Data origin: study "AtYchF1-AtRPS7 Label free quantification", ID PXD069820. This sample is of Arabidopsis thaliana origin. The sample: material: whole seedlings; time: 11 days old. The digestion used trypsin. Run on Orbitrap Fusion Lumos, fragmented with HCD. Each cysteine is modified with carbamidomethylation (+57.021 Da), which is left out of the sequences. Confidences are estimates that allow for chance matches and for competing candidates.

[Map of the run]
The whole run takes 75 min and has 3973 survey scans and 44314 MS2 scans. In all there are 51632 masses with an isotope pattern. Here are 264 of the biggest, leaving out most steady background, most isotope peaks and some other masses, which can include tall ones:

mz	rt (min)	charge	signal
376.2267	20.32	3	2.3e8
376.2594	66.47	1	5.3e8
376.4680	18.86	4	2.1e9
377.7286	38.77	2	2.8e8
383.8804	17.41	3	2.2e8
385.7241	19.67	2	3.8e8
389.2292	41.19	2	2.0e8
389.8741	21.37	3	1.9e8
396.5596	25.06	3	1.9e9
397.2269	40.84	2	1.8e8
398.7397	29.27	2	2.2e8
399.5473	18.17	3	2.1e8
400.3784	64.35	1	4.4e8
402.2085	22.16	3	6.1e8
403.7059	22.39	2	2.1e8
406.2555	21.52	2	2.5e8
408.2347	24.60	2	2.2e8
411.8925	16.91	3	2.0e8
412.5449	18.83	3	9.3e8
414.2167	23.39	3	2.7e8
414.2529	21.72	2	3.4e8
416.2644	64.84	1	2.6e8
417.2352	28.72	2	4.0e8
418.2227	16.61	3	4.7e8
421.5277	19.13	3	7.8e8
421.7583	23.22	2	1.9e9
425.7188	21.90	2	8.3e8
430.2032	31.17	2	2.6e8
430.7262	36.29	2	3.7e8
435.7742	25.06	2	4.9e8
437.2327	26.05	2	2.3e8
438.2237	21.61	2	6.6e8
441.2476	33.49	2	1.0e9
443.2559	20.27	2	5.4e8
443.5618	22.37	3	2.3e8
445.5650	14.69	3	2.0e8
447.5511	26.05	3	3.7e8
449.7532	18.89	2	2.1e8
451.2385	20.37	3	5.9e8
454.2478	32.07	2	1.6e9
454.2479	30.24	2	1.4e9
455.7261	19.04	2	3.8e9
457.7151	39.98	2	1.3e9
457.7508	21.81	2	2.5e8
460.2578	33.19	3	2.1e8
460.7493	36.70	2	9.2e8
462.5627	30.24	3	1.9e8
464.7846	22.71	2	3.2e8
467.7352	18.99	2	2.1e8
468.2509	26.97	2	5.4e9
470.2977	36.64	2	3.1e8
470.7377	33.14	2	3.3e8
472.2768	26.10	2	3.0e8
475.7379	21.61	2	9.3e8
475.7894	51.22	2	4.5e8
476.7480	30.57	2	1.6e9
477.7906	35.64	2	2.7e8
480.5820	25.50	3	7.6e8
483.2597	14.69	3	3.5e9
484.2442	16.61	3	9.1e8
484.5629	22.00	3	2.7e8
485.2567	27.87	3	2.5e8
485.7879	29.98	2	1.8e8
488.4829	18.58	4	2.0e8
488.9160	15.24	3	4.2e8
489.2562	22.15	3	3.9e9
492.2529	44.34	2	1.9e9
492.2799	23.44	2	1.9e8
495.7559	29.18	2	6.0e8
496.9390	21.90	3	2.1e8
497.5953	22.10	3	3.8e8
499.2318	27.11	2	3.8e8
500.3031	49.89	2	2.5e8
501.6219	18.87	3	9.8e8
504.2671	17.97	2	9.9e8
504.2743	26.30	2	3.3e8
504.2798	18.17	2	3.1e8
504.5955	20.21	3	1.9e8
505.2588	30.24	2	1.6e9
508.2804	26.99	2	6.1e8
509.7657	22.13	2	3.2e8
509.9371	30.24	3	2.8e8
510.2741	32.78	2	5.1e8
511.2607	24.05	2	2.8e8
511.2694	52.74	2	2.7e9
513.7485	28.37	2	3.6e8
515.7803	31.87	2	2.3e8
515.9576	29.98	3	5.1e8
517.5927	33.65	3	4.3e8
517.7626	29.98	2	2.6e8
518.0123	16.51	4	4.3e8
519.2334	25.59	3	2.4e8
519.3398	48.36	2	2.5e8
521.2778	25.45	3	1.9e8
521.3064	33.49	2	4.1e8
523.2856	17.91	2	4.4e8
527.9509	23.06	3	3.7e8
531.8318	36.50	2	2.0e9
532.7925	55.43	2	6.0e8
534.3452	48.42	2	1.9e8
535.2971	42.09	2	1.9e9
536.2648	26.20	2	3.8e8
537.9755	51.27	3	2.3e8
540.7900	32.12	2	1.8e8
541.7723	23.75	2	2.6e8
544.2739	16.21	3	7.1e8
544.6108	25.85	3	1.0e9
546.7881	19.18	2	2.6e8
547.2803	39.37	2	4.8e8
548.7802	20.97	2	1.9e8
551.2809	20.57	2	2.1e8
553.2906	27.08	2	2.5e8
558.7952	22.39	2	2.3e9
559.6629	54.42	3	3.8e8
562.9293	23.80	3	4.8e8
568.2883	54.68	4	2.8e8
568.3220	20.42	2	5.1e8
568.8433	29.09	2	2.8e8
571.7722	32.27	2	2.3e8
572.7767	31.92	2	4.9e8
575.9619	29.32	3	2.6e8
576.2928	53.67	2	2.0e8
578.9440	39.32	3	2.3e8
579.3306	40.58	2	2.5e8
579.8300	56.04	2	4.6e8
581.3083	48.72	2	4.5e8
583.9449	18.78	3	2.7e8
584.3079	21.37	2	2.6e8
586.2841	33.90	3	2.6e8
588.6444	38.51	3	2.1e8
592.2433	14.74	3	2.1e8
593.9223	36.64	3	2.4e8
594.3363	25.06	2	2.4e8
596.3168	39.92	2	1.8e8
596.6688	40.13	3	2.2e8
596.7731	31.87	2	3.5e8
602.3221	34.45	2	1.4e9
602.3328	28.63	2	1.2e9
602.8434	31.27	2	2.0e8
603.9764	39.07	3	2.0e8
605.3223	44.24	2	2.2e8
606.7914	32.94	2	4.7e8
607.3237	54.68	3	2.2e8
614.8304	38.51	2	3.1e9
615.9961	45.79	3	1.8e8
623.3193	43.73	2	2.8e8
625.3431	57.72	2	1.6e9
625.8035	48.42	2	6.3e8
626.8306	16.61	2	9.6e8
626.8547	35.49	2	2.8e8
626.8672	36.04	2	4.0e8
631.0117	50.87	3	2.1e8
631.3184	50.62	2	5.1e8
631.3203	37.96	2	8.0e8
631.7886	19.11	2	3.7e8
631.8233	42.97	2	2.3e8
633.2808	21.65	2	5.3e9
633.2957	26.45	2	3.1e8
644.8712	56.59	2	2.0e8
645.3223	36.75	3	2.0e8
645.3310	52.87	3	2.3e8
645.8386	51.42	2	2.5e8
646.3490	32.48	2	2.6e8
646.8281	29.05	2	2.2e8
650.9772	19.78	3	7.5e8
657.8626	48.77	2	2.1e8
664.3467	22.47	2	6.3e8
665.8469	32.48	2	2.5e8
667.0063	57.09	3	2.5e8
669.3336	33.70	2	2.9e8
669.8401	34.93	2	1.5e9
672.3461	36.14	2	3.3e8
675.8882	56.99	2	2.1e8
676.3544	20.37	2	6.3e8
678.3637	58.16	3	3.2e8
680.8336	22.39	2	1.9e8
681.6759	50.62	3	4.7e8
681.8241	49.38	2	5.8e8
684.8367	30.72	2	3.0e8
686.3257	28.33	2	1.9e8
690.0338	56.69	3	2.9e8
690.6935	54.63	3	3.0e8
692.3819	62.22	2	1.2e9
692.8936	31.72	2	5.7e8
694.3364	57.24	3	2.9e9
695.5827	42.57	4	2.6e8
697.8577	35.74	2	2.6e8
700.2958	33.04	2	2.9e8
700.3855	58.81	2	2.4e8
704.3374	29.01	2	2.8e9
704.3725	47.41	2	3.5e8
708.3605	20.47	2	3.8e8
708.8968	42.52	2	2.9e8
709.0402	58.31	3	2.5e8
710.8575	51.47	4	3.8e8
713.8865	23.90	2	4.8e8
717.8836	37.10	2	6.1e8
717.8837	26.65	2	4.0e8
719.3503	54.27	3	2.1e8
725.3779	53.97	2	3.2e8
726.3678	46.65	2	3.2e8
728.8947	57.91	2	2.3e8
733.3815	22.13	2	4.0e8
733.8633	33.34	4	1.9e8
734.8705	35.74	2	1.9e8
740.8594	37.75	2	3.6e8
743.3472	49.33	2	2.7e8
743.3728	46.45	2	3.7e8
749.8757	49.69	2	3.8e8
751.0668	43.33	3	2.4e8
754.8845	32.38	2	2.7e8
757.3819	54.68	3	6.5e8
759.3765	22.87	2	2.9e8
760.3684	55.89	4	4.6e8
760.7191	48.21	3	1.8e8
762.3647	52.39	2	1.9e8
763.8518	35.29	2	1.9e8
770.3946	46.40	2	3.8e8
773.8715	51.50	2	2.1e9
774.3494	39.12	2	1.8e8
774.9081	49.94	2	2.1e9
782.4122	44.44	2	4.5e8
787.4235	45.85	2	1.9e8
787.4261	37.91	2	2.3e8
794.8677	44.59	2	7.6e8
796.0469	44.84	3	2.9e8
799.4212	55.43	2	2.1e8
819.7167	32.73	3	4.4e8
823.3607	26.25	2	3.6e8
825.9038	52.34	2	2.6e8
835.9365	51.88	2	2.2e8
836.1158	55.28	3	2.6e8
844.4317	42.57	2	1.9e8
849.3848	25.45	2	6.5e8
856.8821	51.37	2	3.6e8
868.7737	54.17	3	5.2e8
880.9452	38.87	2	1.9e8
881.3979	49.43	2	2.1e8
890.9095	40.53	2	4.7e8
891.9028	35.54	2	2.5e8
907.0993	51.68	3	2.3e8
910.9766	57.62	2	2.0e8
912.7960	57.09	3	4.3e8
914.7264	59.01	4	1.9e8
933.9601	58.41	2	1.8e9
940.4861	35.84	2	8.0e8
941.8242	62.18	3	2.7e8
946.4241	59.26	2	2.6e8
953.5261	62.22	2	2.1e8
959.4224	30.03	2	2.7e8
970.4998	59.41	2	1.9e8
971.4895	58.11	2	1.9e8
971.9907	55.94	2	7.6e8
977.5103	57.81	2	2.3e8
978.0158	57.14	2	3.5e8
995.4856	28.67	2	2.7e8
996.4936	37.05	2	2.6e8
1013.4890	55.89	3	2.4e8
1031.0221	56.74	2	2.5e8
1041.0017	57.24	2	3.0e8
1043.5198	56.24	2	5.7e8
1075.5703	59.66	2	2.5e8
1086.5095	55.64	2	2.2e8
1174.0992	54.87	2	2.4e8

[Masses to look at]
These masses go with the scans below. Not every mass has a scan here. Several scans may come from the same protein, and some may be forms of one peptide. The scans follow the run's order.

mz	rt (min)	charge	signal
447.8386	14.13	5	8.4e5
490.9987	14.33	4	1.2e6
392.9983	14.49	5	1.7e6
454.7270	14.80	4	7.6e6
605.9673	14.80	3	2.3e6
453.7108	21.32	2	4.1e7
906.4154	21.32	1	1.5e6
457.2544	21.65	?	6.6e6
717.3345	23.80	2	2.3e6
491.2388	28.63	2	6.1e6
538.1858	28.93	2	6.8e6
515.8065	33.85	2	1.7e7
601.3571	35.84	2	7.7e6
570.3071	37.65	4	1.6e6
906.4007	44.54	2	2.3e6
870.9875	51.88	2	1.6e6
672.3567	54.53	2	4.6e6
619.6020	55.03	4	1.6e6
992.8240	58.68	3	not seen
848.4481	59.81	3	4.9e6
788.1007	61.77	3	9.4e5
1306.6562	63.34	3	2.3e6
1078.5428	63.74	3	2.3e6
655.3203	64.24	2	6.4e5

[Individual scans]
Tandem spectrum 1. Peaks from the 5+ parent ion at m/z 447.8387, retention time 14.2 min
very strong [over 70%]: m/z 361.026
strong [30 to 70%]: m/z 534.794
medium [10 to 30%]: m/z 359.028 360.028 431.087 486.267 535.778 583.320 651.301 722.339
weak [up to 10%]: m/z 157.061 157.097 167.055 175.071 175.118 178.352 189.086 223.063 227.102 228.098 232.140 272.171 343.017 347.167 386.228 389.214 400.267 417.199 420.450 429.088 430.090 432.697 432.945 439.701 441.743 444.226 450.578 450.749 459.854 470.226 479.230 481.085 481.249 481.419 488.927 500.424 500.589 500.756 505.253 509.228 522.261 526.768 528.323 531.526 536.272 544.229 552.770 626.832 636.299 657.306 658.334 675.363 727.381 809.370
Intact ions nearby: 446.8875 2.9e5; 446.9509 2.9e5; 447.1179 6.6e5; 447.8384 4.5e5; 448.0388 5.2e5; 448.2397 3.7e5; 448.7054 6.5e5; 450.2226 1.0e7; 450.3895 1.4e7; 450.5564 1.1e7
Assignment: IPETTDTKPSPPAEDKQKPR (0.99)
From: Dihydrolipoyllysine-residue succinyltransferase component of 2-oxoglutarate dehydrogenase complex 2, mitochondrial (At4g26910, Q8H107)
Identified fragments:
y9^2: 534.794
y8^2: 486.267
y10^2: 583.320
b10^2: 535.778
y12^2: 675.363
b10-18^2: 526.768
y7^2: 450.749
y7-18^2: 441.743
y6^2: 386.228
y11^2: 626.832
y2: 272.171
y12^3: 450.578
y10^3: 389.214
y1: 175.118
y4: 528.323
y3: 400.267
b6: 657.306

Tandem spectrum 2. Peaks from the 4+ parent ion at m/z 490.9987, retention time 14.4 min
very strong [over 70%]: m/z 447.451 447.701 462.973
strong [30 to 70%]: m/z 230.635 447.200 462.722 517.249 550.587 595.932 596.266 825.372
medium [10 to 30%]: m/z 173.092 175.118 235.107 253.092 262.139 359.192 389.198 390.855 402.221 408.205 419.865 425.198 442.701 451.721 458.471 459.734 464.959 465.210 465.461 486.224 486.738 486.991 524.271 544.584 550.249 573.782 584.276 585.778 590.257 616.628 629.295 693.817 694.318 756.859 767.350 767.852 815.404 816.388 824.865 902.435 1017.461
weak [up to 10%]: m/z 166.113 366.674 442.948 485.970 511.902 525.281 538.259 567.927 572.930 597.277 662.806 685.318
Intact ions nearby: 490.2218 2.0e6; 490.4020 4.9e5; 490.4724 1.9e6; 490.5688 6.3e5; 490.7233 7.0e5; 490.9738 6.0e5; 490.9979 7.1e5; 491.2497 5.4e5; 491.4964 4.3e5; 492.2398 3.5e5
Assignment: IPTHTGTHVDSPGHVYDK (0.90)
From: Cyclase-like protein 2 (CYCLASE2, Q94JT5)
Identified fragments:
y17^4 isotope: 462.973
y17^4: 462.722
y15^3: 550.587
y17^3: 616.628
y3: 425.198
y16^3: 584.276
y9: 1017.461
y14^2: 756.859
y7: 815.404
p-17^4 isotope: 486.991
p-17^4: 486.738
y4: 524.271
y7^2: 408.205
y8^2: 451.721
y8: 902.435
y15-18^2: 816.388
y2: 262.139
b11^2: 573.782

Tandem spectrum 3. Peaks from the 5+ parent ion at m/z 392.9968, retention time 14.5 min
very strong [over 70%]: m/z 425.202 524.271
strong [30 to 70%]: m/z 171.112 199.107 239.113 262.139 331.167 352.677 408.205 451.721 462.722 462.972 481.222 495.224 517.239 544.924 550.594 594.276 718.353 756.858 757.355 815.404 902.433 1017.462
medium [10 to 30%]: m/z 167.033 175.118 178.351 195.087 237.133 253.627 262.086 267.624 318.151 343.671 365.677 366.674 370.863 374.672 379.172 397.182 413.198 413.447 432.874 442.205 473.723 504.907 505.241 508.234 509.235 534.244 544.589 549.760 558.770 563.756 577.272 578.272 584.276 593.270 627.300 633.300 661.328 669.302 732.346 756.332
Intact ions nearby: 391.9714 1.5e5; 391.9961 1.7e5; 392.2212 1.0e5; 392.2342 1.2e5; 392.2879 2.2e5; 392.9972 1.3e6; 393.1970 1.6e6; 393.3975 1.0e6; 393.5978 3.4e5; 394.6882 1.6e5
The same neutral mass as scan 2, at another charge and at about the same time. Recurring here: scan 2's y7, y7^2, y8, y8^2, y9, y14^2, y15^3 and y16^3.
Assignment: IPTHTGTHVDSPGHVYDK (0.99)
From: Cyclase-like protein 2 (CYCLASE2, Q94JT5)
Identified fragments:
y3: 425.202
y4: 524.271
y7^2: 408.205
internal PT-28: 171.112
y2: 262.139
internal TH: 239.113
y7: 815.404
y9: 1017.462
y8^2: 451.721
y15^3: 550.594
y8: 902.433
y5^2: 331.167
y6: 718.353
y14^2 isotope: 757.355
y14^2: 756.858
internal PT: 199.107
y9^2: 509.235
y14^3 isotope: 505.241
y16^3: 584.276
y10-18^2: 549.760
internal GH: 195.087
y11^2: 627.300
y10^2: 558.770
y14^3: 504.907
internal HV: 237.133
y5: 661.328
internal SPGH: 379.172
y12-17^2: 669.302
internal THTG: 397.182

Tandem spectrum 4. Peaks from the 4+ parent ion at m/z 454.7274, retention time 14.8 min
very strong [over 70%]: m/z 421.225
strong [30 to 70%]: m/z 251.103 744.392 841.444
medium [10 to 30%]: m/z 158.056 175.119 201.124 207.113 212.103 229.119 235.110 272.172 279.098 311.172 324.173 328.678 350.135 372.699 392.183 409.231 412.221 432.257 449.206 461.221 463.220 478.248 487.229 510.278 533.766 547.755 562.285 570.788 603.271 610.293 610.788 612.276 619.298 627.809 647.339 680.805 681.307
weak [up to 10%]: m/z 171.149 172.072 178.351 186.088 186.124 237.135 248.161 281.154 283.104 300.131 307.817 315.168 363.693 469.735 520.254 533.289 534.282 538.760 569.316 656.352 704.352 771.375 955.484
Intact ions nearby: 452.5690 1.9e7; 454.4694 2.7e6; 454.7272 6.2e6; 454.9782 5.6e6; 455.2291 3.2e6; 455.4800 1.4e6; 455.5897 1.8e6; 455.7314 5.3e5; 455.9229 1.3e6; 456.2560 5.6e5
Assignment: IDYAVNGQNPPHTHPR (0.75); or IDYGINGQNPPHTHPR (0.25)
From: Germin-like protein subfamily 1 member 11 (At5g38940, Q9FMA8), if the peptide is right
Identified fragments (first sequence):
y7^2: 421.225
y7: 841.444
y6: 744.392
internal DY-28: 251.103
y6^2: 372.699
b3: 392.183
b4: 463.220
y2: 272.172
internal DYA: 350.135
y4: 510.278
b2: 229.119
y8^2: 478.248
internal NP: 212.103
internal DY: 279.098
y5: 647.339
y10^2: 570.788
y5^2: 324.173
y3: 409.231
internal YA: 235.110
y11-17^2: 619.298
a2: 201.124
b5: 562.285
internal YA-28: 207.113
y11^2: 627.809
y9-17^2: 533.766
y7-18^2: 412.221
internal DYAV: 449.206
y1: 175.119
y8: 955.484
internal GQ: 186.088
y6-18^2: 363.693
y13-17^2: 704.352
y8-17^2: 469.735
y5-18^2: 315.168
internal NG: 172.072
y7^3: 281.154
internal NGQ: 300.131

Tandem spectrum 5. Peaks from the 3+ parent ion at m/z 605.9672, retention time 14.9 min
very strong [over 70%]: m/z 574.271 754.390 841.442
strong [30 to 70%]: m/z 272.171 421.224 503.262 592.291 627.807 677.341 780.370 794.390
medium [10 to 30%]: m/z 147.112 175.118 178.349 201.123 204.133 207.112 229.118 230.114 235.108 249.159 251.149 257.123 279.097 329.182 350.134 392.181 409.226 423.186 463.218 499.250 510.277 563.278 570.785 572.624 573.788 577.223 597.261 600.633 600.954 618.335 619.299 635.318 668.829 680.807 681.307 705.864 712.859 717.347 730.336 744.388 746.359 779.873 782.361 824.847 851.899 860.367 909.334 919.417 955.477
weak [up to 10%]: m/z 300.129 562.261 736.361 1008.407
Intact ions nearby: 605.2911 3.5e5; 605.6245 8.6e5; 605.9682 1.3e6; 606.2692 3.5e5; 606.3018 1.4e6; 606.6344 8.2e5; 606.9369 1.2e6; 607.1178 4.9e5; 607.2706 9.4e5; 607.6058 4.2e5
Assignment: IDYAVNGQNPPHTHPR (0.99)
From: Germin-like protein subfamily 1 member 11 (At5g38940, Q9FMA8)
Identified fragments:
y7: 841.442
y11^2: 627.807
y12^2: 677.341
y7^2: 421.224
y2: 272.171
y14^2: 794.390
y13^2: 712.859
y15^2: 851.899
b2: 229.118
b3: 392.181
y6: 744.388
y8: 955.477
y10^2: 570.785
y11-17^2: 619.299
internal DYA: 350.134
a2: 201.123
y3: 409.226
y1: 175.118
b4: 463.218
y12-17^2: 668.829
y4: 510.277
internal NGQ: 300.129

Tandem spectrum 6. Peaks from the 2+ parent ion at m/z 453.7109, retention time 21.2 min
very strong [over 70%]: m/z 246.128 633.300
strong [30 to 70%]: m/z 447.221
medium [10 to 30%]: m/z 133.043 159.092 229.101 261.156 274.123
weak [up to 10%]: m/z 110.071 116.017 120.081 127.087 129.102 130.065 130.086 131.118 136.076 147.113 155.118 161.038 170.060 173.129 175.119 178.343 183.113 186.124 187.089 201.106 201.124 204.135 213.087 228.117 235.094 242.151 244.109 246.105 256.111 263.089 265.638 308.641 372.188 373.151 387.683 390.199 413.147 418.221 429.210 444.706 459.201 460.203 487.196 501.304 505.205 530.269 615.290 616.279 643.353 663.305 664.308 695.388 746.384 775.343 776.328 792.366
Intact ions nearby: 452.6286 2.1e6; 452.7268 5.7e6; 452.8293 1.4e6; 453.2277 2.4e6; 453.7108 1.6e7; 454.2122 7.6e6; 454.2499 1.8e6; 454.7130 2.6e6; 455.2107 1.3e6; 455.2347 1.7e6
Assignment: CLWGEGGK (0.99)
From: Defensin-like protein 196 (ATTI4, Q8RYE7)
Identified fragments:
a2: 246.128
y6: 633.300
y5: 447.221
y3: 261.156
b2: 274.123
a1: 133.043
W immonium: 159.092
y1-18: 129.102
y7: 746.384
y4: 390.199
y1: 147.113
y6-17^2: 308.641
y6-17: 616.279
p-18^2: 444.706
y2: 204.135
y6-18: 615.290
b3: 460.203
y4-18: 372.188
y4-17^2: 187.089
y1-17: 130.086
internal WG: 244.109
y2-18: 186.124
internal WGE: 373.151
y5-18: 429.210
b2-18: 256.111

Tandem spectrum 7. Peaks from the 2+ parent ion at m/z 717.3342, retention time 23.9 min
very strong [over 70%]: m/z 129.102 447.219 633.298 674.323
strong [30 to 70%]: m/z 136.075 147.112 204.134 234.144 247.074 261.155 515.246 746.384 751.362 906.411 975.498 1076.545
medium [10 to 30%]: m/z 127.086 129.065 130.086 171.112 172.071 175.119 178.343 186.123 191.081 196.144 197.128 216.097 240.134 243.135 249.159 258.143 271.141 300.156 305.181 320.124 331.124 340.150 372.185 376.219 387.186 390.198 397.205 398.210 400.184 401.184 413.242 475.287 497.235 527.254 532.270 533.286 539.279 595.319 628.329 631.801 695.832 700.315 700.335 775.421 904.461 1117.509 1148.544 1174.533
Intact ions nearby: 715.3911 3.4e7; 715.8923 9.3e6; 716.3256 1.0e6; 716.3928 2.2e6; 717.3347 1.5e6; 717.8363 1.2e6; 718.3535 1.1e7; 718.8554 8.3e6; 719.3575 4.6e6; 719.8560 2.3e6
Assignment: no reliable match

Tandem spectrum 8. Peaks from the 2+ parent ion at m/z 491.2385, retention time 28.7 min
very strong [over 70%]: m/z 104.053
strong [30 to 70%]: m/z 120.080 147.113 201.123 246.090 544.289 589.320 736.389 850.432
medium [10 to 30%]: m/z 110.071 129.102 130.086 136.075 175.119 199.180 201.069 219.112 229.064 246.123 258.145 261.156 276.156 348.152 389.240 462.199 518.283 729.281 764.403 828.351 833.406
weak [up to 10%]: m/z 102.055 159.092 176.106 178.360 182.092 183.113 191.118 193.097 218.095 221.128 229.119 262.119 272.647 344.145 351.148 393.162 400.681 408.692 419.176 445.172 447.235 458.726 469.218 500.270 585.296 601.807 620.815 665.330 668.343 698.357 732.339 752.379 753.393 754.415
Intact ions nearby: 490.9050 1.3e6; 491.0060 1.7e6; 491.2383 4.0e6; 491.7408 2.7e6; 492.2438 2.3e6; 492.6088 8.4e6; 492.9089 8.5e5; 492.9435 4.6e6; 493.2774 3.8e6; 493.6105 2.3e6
Assignment: MNFAEIEK (0.99)
From: Dihydrolipoyllysine-residue succinyltransferase component of 2-oxoglutarate dehydrogenase complex 2, mitochondrial (At4g26910, Q8H107)
Identified fragments:
M immonium: 104.053
F immonium: 120.080
y6: 736.389
y7: 850.432
b2: 246.090
y5: 589.320
y1: 147.113
y7-17: 833.406
y1-18: 129.102
y4: 518.283
y3: 389.240
y2: 276.156
b2-17: 229.064
internal FA: 219.112
y2-18: 258.145
internal NFAE: 462.199
y1-17: 130.086
internal FA-28: 191.118
internal NF: 262.119
E immonium: 102.055
y4-18: 500.270
b3: 393.162
a2: 218.095

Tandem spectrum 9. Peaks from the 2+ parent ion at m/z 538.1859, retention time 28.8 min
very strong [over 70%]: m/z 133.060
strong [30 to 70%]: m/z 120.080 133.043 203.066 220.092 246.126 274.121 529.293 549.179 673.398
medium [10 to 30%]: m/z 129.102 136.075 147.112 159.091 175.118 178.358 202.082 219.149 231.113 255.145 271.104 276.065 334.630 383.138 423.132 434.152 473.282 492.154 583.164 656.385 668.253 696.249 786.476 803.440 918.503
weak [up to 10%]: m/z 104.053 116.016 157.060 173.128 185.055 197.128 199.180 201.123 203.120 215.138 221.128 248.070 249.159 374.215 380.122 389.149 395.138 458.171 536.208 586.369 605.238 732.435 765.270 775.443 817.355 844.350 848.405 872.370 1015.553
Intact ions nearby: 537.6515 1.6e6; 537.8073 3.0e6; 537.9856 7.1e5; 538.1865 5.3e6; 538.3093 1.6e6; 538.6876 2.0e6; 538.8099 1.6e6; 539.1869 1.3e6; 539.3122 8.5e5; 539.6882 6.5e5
Assignment: CLCDFCSN (0.99)
From: Defensin-like protein 196 (ATTI4, Q8RYE7)
Identified fragments:
y1: 133.060
b4: 549.179
y2: 220.092
F immonium: 120.080
a1: 133.043
y2-17: 203.066
a2: 246.126
b2: 274.121
internal CDF: 423.132
b3: 434.152
internal CD: 276.065
b5: 696.249
a5: 668.253
y2-18: 202.082
internal CDFC: 583.164
y3: 380.122
internal CS: 248.070
internal LCD: 389.149
internal FCS: 395.138

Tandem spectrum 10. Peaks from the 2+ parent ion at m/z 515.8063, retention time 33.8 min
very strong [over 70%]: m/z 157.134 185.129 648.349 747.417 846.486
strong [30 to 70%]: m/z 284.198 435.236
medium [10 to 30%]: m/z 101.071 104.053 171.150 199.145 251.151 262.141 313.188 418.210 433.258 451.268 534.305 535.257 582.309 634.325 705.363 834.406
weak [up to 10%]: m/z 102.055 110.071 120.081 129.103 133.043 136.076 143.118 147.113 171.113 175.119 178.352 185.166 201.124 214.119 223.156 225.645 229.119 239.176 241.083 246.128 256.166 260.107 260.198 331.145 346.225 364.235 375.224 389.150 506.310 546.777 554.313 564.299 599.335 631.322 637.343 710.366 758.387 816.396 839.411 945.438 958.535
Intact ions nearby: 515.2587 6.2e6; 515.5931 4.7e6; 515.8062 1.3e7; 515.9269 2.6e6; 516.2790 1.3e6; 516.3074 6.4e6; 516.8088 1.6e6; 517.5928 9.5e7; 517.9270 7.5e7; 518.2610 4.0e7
Assignment: AIVVNVPYR (0.99)
From: Small ribosomal subunit protein eS7z (RPS7A, Q9C514)
Identified fragments:
y7: 846.486
y6: 747.417
y5: 648.349
a2: 157.134
b2: 185.129
y3: 435.236
b3: 284.198
internal VV-28: 171.150
y4: 534.305
internal VV: 199.145
y3-17: 418.210
internal VVN: 313.188
y1: 175.119
internal VN: 214.119
Y immonium: 136.076
y5-17: 631.322
Probably mixed in: HLLSMQEAVCIDK (3+), giving y1 147.113, b2 251.151, y2 262.141, b3 364.235, y3 375.224, b4 451.268, y4 535.257, b5 582.309, y5 634.325, y6 705.363, b6 710.366, y7 834.406, b7 839.411

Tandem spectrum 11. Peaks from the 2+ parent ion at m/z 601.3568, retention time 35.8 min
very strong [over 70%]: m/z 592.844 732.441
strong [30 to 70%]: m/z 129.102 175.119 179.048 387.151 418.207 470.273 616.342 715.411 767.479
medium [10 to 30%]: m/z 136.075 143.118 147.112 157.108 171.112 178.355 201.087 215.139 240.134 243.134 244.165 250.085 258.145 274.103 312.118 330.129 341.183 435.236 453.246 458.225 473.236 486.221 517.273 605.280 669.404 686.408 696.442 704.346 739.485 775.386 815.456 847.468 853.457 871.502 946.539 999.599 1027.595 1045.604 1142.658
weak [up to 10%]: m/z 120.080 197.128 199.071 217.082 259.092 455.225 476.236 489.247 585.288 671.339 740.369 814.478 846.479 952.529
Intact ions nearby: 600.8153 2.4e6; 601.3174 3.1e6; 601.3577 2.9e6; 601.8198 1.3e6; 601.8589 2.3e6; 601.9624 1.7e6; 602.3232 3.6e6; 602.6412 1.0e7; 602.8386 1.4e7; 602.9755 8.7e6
Assignment: unknown

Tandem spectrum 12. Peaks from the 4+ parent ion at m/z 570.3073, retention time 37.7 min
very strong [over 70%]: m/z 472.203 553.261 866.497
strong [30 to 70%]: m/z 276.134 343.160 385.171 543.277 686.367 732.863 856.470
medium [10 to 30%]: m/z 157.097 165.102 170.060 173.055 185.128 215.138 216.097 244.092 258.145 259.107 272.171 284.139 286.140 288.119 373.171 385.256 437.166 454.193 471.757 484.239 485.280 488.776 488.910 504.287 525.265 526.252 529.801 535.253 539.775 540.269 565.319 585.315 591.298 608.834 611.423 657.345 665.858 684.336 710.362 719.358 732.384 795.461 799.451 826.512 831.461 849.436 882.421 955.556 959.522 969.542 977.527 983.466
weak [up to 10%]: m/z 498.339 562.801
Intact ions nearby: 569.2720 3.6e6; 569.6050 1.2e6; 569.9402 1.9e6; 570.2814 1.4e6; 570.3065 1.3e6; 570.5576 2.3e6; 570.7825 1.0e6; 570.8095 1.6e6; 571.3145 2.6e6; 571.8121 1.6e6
Assignment: SELKDLYVNSAVQVDISGGRK (0.90)
From: Small ribosomal subunit protein eS7z (RPS7A, Q9C514)
Identified fragments:
b6: 686.367
b7: 849.436
y13^2: 665.858
y8: 831.461
y10^2: 529.801
y12^2: 608.834
y11^2: 565.319
y5: 504.287
y9: 959.522
y13-17^2: 657.345
y9-17^2: 471.757

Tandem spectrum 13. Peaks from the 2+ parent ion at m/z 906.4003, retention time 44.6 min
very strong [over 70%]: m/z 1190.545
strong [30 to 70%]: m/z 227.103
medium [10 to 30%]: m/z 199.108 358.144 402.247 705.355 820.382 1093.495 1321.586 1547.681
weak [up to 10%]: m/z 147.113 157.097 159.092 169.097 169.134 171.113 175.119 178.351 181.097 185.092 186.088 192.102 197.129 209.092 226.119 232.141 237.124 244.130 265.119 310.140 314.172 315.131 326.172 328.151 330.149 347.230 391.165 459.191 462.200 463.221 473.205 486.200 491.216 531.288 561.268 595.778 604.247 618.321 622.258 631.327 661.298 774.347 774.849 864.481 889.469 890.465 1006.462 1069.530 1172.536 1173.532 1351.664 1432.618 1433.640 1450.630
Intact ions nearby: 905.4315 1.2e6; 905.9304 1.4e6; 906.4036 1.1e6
Assignment: YTPEMPSWDSSEGIGR (0.99)
From: Cyclase-like protein 2 (CYCLASE2, Q94JT5)
Identified fragments:
y11: 1190.545
internal PE: 227.103
y7: 705.355
internal PEM: 358.144
internal TP: 199.108
y12: 1321.586
y10: 1093.495
y8: 820.382
y14: 1547.681
y4: 402.247
a2: 237.124
y11^2: 595.778
y9: 1006.462
y11-18 isotope: 1173.532
y12^2: 661.298
y11-18: 1172.536
b2: 265.119
y13: 1450.630
y1: 175.119
y14^2 isotope: 774.849
internal TPE: 328.151
y2: 232.141
internal PSWD: 486.200
y14^2: 774.347
y6: 618.321
b4: 491.216
internal PS: 185.092
internal TP-18: 181.097
b5-18: 604.247
internal TPE-18: 310.140
W immonium: 159.092
y13-18: 1432.618
y5: 531.288
internal GI: 171.113
internal PE-18: 209.092
b4-18: 473.205
internal PS-28: 157.097
a4: 463.221
internal TPEM: 459.191
b5: 622.258

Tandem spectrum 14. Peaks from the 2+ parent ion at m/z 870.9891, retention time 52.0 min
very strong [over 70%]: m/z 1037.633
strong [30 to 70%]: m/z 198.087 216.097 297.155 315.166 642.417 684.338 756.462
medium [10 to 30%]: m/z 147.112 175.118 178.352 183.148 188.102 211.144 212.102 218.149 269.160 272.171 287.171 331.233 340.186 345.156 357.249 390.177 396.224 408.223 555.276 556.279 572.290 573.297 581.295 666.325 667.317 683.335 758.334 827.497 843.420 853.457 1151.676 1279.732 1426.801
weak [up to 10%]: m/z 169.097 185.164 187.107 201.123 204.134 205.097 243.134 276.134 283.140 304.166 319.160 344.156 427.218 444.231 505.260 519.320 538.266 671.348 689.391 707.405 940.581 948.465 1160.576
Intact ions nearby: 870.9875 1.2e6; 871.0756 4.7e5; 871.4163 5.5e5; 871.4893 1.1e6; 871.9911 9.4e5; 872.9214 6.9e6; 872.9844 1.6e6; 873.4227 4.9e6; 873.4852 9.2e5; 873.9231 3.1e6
Assignment: NTVFGANPAINPTILAK (0.99)
From: Germin-like protein subfamily 1 member 11 (At5g38940, Q9FMA8)
Identified fragments:
y10: 1037.633
y6: 642.417
b2: 216.097
b3-18: 297.155
y7: 756.462
b3: 315.166
b2-18: 198.087
y13: 1279.732
y11: 1151.676
y14: 1426.801
y3: 331.233
internal NPAI: 396.224
internal FGAN: 390.177
y1: 147.112
a2: 188.102
a3: 287.171
internal NP: 212.102
y2: 218.149
y9: 940.581
internal FG: 205.097
internal ANP: 283.140
y2-17: 201.123
internal VFG: 304.166
internal PA: 169.097
internal FGA: 276.134
y10^2: 519.320

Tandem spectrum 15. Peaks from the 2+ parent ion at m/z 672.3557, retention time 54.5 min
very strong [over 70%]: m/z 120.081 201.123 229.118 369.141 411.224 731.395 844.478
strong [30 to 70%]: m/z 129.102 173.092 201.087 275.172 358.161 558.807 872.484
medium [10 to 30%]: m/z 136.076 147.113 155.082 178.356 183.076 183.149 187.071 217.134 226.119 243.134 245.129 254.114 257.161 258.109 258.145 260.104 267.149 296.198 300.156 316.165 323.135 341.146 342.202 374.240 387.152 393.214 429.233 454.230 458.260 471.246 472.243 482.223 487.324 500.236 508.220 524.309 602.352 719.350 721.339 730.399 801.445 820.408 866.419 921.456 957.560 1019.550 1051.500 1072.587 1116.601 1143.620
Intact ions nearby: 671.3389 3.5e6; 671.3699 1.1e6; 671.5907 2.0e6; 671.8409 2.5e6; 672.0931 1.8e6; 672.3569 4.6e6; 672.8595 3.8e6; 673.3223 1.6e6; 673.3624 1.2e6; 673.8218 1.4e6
Assignment: EAADLIEDLVQK (0.99)
From: Acyl carrier protein 4, chloroplastic (ACP4, Q9SW21)
Identified fragments:
y6: 731.395
y7: 844.478
b4-18: 369.141
b2: 201.087
y1-18: 129.102
a2: 173.092
y2: 275.172
internal IED: 358.161
b5-18: 482.223
y8: 957.560
y9: 1072.587
y2-17: 258.145
y5: 602.352
internal DLI: 342.202
y3: 374.240
y4: 487.324
y10: 1143.620
b2-18: 183.076
y1: 147.113
b3-18: 254.114
b4: 387.152
b5: 500.236
y2-18: 257.161
internal ADL: 300.156
internal DLIE: 471.246
internal AAD: 258.109
a5: 472.243

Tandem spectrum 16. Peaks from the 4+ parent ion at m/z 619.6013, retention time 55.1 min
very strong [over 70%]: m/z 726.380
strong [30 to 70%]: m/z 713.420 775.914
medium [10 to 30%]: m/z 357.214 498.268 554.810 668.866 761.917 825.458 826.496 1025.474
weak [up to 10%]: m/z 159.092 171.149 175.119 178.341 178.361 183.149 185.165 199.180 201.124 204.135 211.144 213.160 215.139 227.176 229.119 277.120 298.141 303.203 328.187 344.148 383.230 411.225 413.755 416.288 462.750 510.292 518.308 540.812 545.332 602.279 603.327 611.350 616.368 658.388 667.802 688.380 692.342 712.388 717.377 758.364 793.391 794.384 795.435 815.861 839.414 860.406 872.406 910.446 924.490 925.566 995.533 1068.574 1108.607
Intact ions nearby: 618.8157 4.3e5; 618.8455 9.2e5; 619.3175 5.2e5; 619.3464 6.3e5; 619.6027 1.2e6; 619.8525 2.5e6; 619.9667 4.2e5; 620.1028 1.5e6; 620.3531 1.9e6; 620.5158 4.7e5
Assignment: RTLTSVHEAILDDVVLPAEIVGK (0.99)
From: Small ribosomal subunit protein eS7z (RPS7A, Q9C514)
Identified fragments:
b13^2: 726.380
y7: 713.420
b14^2: 775.914
b9^2: 498.268
y7^2: 357.214
b10^2: 554.810
b12^2: 668.866
internal VL-28: 185.165
internal LPAE: 411.225
internal IL-28: 199.180
b11^2: 611.350
internal PAE: 298.141
b8^2: 462.750
internal VL: 213.160
internal PAEIV: 510.292
y9: 925.566
y6: 616.368
y3: 303.203
internal IL: 227.176
internal LD-28: 201.124
y5: 545.332
internal LP: 211.144
internal LD: 229.119
y8^2: 413.755
b8: 924.490
internal LP-28: 183.149
b6: 658.388
internal LDD: 344.148
b10: 1108.607
internal TL: 215.139
b9: 995.533
y2: 204.135
b13-18^2: 717.377
y4: 416.288

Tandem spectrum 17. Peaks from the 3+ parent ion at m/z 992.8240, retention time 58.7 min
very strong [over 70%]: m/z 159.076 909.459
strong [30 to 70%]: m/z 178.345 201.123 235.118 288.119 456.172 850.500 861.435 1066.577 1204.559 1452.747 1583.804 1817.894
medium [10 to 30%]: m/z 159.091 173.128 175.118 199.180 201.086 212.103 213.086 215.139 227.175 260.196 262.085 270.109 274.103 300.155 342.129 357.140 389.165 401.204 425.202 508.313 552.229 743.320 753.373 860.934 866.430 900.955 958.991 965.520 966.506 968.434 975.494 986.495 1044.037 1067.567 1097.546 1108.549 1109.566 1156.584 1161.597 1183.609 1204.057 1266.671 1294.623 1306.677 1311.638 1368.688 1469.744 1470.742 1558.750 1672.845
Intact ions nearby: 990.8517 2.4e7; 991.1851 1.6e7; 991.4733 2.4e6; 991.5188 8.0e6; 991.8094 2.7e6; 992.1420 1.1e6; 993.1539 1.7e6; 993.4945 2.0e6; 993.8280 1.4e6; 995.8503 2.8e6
Assignment: SAETGDTVEAVVPHMGESITDGTLATFLK (0.99)
From: Dihydrolipoyllysine-residue succinyltransferase component of 2-oxoglutarate dehydrogenase complex 2, mitochondrial (At4g26910, Q8H107)
Identified fragments:
y17^2: 909.459
b2: 159.076
y17: 1817.894
b3: 288.119
internal PH: 235.118
y15: 1583.804
y14: 1452.747
y8: 850.500
y16^2 isotope: 861.435
internal TV: 201.123
y10: 1066.577
y16^2: 860.934
internal VEA: 300.155
y18^2: 958.991
b3-18: 270.109
internal TGD: 274.103
y2: 260.196
y21^2: 1108.549
internal TVEA: 401.204
internal IT: 215.139
internal AE: 201.086
y20^2: 1044.037
b4: 389.165
y12: 1266.671
y17-17^2: 900.955
y9: 965.520
internal TV-28: 173.128
y4: 508.313
b8-18: 743.320

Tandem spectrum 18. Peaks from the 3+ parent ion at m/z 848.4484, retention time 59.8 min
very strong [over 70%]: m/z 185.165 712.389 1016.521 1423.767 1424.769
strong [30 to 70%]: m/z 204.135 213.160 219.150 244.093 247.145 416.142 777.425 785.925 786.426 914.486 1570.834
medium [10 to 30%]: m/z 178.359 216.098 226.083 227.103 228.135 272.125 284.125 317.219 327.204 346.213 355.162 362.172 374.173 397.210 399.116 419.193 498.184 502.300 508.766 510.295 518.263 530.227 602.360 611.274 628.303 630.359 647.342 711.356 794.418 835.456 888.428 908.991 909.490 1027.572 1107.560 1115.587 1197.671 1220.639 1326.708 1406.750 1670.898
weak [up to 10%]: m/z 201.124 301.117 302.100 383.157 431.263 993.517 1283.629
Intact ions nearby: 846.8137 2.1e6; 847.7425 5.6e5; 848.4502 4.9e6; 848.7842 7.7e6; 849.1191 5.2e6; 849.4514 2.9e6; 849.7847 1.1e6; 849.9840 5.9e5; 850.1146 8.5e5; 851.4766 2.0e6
Assignment: VLNEGDVFVFPEGLIHFQANIGK (0.99)
From: Germin-like protein subfamily 1 member 11 (At5g38940, Q9FMA8) (or a close relative)
Identified fragments:
y13^2: 712.389
y13 isotope: 1424.769
y13: 1423.767
a2: 185.165
y8: 914.486
y14^2 isotope: 786.426
y14^2: 785.925
b2: 213.160
internal VF: 247.145
y14: 1570.834
internal NE: 244.093
y7: 777.425
internal NEGD: 416.142
y2: 204.135
internal VF-28: 219.150
b3: 327.204
y16^2 isotope: 909.490
y9: 1027.572
y11: 1197.671
internal LN: 228.135
internal GDV: 272.125
internal NE-28: 216.098
internal GDVF: 419.193
internal NE-18: 226.083
y16^2: 908.991
y3: 317.219
y6: 630.359
internal PEGL: 397.210
internal PE: 227.103
y13-17: 1406.750
internal VFV: 346.213
y12: 1326.708
internal PEG: 284.125
y15^2: 835.456
internal PEGLI: 510.295
internal FPE: 374.173
y5: 502.300
b6-17: 611.274
internal DVF: 362.172
b6: 628.303
internal NEG: 301.117
internal EGD: 302.100
y4: 431.263

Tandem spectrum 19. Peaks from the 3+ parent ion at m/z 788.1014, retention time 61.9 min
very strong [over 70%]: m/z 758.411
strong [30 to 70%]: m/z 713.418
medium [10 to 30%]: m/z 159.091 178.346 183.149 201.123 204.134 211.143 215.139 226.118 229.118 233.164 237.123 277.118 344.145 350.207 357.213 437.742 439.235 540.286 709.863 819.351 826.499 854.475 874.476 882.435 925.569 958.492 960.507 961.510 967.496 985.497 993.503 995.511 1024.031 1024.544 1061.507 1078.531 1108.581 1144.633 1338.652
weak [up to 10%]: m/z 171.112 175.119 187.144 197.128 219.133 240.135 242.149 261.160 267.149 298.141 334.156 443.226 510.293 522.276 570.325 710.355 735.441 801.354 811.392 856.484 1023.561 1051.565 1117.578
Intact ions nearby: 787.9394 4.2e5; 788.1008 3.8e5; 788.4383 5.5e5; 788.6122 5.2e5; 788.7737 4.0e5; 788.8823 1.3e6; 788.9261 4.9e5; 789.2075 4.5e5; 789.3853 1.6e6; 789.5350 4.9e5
Assignment: no reliable match

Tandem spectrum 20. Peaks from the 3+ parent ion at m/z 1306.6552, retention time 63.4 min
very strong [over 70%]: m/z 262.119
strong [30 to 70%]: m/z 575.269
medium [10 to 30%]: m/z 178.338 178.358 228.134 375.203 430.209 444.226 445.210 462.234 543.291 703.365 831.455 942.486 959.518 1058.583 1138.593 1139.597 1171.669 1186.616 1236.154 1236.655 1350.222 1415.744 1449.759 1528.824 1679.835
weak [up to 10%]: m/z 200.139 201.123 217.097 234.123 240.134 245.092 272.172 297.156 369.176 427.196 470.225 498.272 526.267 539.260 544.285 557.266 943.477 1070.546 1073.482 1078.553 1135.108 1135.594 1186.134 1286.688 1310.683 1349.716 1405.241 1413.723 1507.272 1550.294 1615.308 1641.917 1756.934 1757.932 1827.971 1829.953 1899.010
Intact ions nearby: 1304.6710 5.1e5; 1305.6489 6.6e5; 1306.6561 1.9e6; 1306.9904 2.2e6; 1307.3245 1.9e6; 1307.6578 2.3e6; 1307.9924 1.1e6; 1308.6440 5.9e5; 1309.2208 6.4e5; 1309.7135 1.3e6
Assignment: FNISVEESDAQNITTIQEAADLIEDLVQKKPAAETS (0.99)
From: Acyl carrier protein 4, chloroplastic (ACP4, Q9SW21)
Identified fragments:
b2: 262.119
y6: 575.269
b4-18: 444.226
y7: 703.365
y23^2 isotope: 1236.655
b3: 375.203
y25^2 isotope: 1350.222
y13: 1415.744
y8: 831.455
y9: 959.518
b4: 462.234
b5-18: 543.291
y9-17: 942.486
y23^2: 1236.154
y11: 1171.669
y10: 1058.583
b4-17: 445.210
internal NI: 228.134
y14: 1528.824
y15: 1641.917
b2-17: 245.092
a2: 234.123
y6-18: 557.266
y25^2: 1349.716
y12: 1286.688
y16 isotope: 1757.932
y18: 1899.010
internal PAAET: 470.225
y29^2: 1550.294
internal PAAE: 369.176
b5-17: 544.285
internal NI-28: 200.139
internal IS: 201.123
y16: 1756.934
y20^2: 1078.553
y21^2: 1135.108
y17: 1827.971
y26-17^2: 1405.241
internal PAA: 240.134
y26^2: 1413.723

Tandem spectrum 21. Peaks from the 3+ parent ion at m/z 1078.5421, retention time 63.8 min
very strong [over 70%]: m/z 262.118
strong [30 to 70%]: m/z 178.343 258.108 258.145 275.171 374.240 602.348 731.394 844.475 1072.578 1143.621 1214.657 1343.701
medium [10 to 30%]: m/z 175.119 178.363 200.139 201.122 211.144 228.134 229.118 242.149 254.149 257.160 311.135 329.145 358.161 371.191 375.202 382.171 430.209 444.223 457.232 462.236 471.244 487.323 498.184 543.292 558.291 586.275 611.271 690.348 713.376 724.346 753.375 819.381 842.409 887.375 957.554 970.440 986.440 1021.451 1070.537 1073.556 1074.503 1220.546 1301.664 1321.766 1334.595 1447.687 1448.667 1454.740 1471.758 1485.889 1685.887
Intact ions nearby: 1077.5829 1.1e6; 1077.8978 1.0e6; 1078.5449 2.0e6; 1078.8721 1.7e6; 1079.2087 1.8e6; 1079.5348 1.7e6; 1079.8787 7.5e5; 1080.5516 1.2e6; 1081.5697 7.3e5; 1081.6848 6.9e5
Compared with scan 20, this peptide measures about 684.34 Da lighter. Recurring here: that scan's b2, b3 and b4. Shifted by that mass: that scan's y9 to 275.171 (y2 here), y10 to 374.240 (y3 here), y11 to 487.323 (y4 here), y12 to 602.348 (y5 here), y13 to 731.394 (y6 here).
Assignment: FNISVEESDAQNITTIQEAADLIEDLVQK (0.99)
From: Acyl carrier protein 4, chloroplastic (ACP4, Q9SW21)
Identified fragments:
b2: 262.118
y6: 731.394
y10: 1143.621
y11: 1214.657
y7: 844.475
y9: 1072.578
y3: 374.240
y5: 602.348
y2: 275.171
y12: 1343.701
y2-17: 258.145
internal QE: 258.108
y13-17: 1454.740
y8: 957.554
y13: 1471.758
internal IQ: 242.149
internal NI: 228.134
b3: 375.202
b4-18: 444.223
y4: 487.323
b5-18: 543.292
internal QEA-18: 311.135
b13: 1447.687
internal VEE: 358.161
b12: 1334.595
y2-18: 257.160
internal QEA: 329.145
b4: 462.236
b6: 690.348
internal VE: 229.118
internal IS: 201.122
b11: 1220.546
internal DLIE: 471.244
internal IQE: 371.191
y6-18: 713.376
internal NI-28: 200.139
b7: 819.381
b9: 1021.451
y15: 1685.887

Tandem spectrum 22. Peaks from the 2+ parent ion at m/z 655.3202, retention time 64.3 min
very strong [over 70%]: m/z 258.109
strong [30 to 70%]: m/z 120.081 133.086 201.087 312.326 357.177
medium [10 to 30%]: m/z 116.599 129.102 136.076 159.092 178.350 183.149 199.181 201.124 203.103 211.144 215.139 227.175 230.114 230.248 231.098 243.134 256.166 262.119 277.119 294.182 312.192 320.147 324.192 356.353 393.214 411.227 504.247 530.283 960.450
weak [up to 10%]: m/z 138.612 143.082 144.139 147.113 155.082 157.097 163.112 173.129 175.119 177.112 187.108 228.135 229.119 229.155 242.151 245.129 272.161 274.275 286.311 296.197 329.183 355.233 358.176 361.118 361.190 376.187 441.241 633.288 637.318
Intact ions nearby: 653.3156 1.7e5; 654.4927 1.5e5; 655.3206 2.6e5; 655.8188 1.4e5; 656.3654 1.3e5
Assignment: (carb)-DVVFEFPITEA (0.90)
From: Small ribosomal subunit protein eS7z (RPS7A, Q9C514)
Identified fragments:
b2: 258.109
b3: 357.177
F immonium: 120.081
y2-18: 201.087
y5: 530.283
b4: 504.247
internal PIT-18: 294.182
a2: 230.114
internal PIT: 312.192
y3: 320.147
internal VFE: 376.187
b5: 633.288
internal VFE-18: 358.176
a3: 329.183

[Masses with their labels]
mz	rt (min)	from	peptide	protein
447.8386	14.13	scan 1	IPETTDTKPSPPAEDKQKPR	At4g26910
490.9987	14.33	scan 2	IPTHTGTHVDSPGHVYDK	CYCLASE2
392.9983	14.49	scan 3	IPTHTGTHVDSPGHVYDK	CYCLASE2
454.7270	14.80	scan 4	IDYAVNGQNPPHTHPR (uncertain)	At5g38940, if the peptide is right
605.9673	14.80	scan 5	IDYAVNGQNPPHTHPR	At5g38940
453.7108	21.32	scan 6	CLWGEGGK	ATTI4
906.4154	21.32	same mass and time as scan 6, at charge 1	CLWGEGGK	ATTI4
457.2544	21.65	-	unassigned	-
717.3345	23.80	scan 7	unassigned	-
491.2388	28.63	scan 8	MNFAEIEK	At4g26910
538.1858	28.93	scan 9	CLCDFCSN	ATTI4
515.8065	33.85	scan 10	AIVVNVPYR	RPS7A
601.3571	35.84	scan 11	unassigned	-
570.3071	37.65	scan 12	SELKDLYVNSAVQVDISGGRK	RPS7A
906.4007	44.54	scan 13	YTPEMPSWDSSEGIGR	CYCLASE2
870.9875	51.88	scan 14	NTVFGANPAINPTILAK	At5g38940
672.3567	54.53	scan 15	EAADLIEDLVQK	ACP4
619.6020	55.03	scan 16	RTLTSVHEAILDDVVLPAEIVGK	RPS7A
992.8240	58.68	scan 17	SAETGDTVEAVVPHMGESITDGTLATFLK	At4g26910
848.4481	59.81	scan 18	VLNEGDVFVFPEGLIHFQANIGK	At5g38940 (or a close relative)
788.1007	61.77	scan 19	unassigned	-
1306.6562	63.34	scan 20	FNISVEESDAQNITTIQEAADLIEDLVQKKPAAETS	ACP4
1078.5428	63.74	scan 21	FNISVEESDAQNITTIQEAADLIEDLVQK	ACP4
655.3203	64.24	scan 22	(carb)-DVVFEFPITEA	RPS7A

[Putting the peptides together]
- Scans 1, 8 and 17: 3 peptides of Dihydrolipoyllysine-residue succinyltransferase component of 2-oxoglutarate dehydrogenase complex 2, mitochondrial (At4g26910, Q8H107). These scans cover residues 86-114, 182-201 and 349-356 of its 464 residues.
- Scans 2, 3 and 13: 2 peptides of Cyclase-like protein 2 (CYCLASE2, Q94JT5). These scans cover residues 65-80 and 101-118 of its 272 residues.
- Scans 5, 14 and 18: 3 peptides of Germin-like protein subfamily 1 member 11 (At5g38940, Q9FMA8). These scans cover residues 102-117, 146-168 and 189-205 of its 223 residues. 1 of the peptides could also come from a close relative. Scan 4 may belong here too.
- Scans 6 and 9: 2 peptides of Defensin-like protein 196 (ATTI4, Q8RYE7). These scans cover residues 70-77 and 80-87 of its 97 residues.
- Scans 10, 12, 16 and 22: 4 peptides of Small ribosomal subunit protein eS7z (RPS7A, Q9C514). These scans cover residues 39-68, 117-139 and 181-191 of its 191 residues.
- Scans 15, 20 and 21: 3 peptides of Acyl carrier protein 4, chloroplastic (ACP4, Q9SW21). These scans cover residues 102-137 of its 137 residues.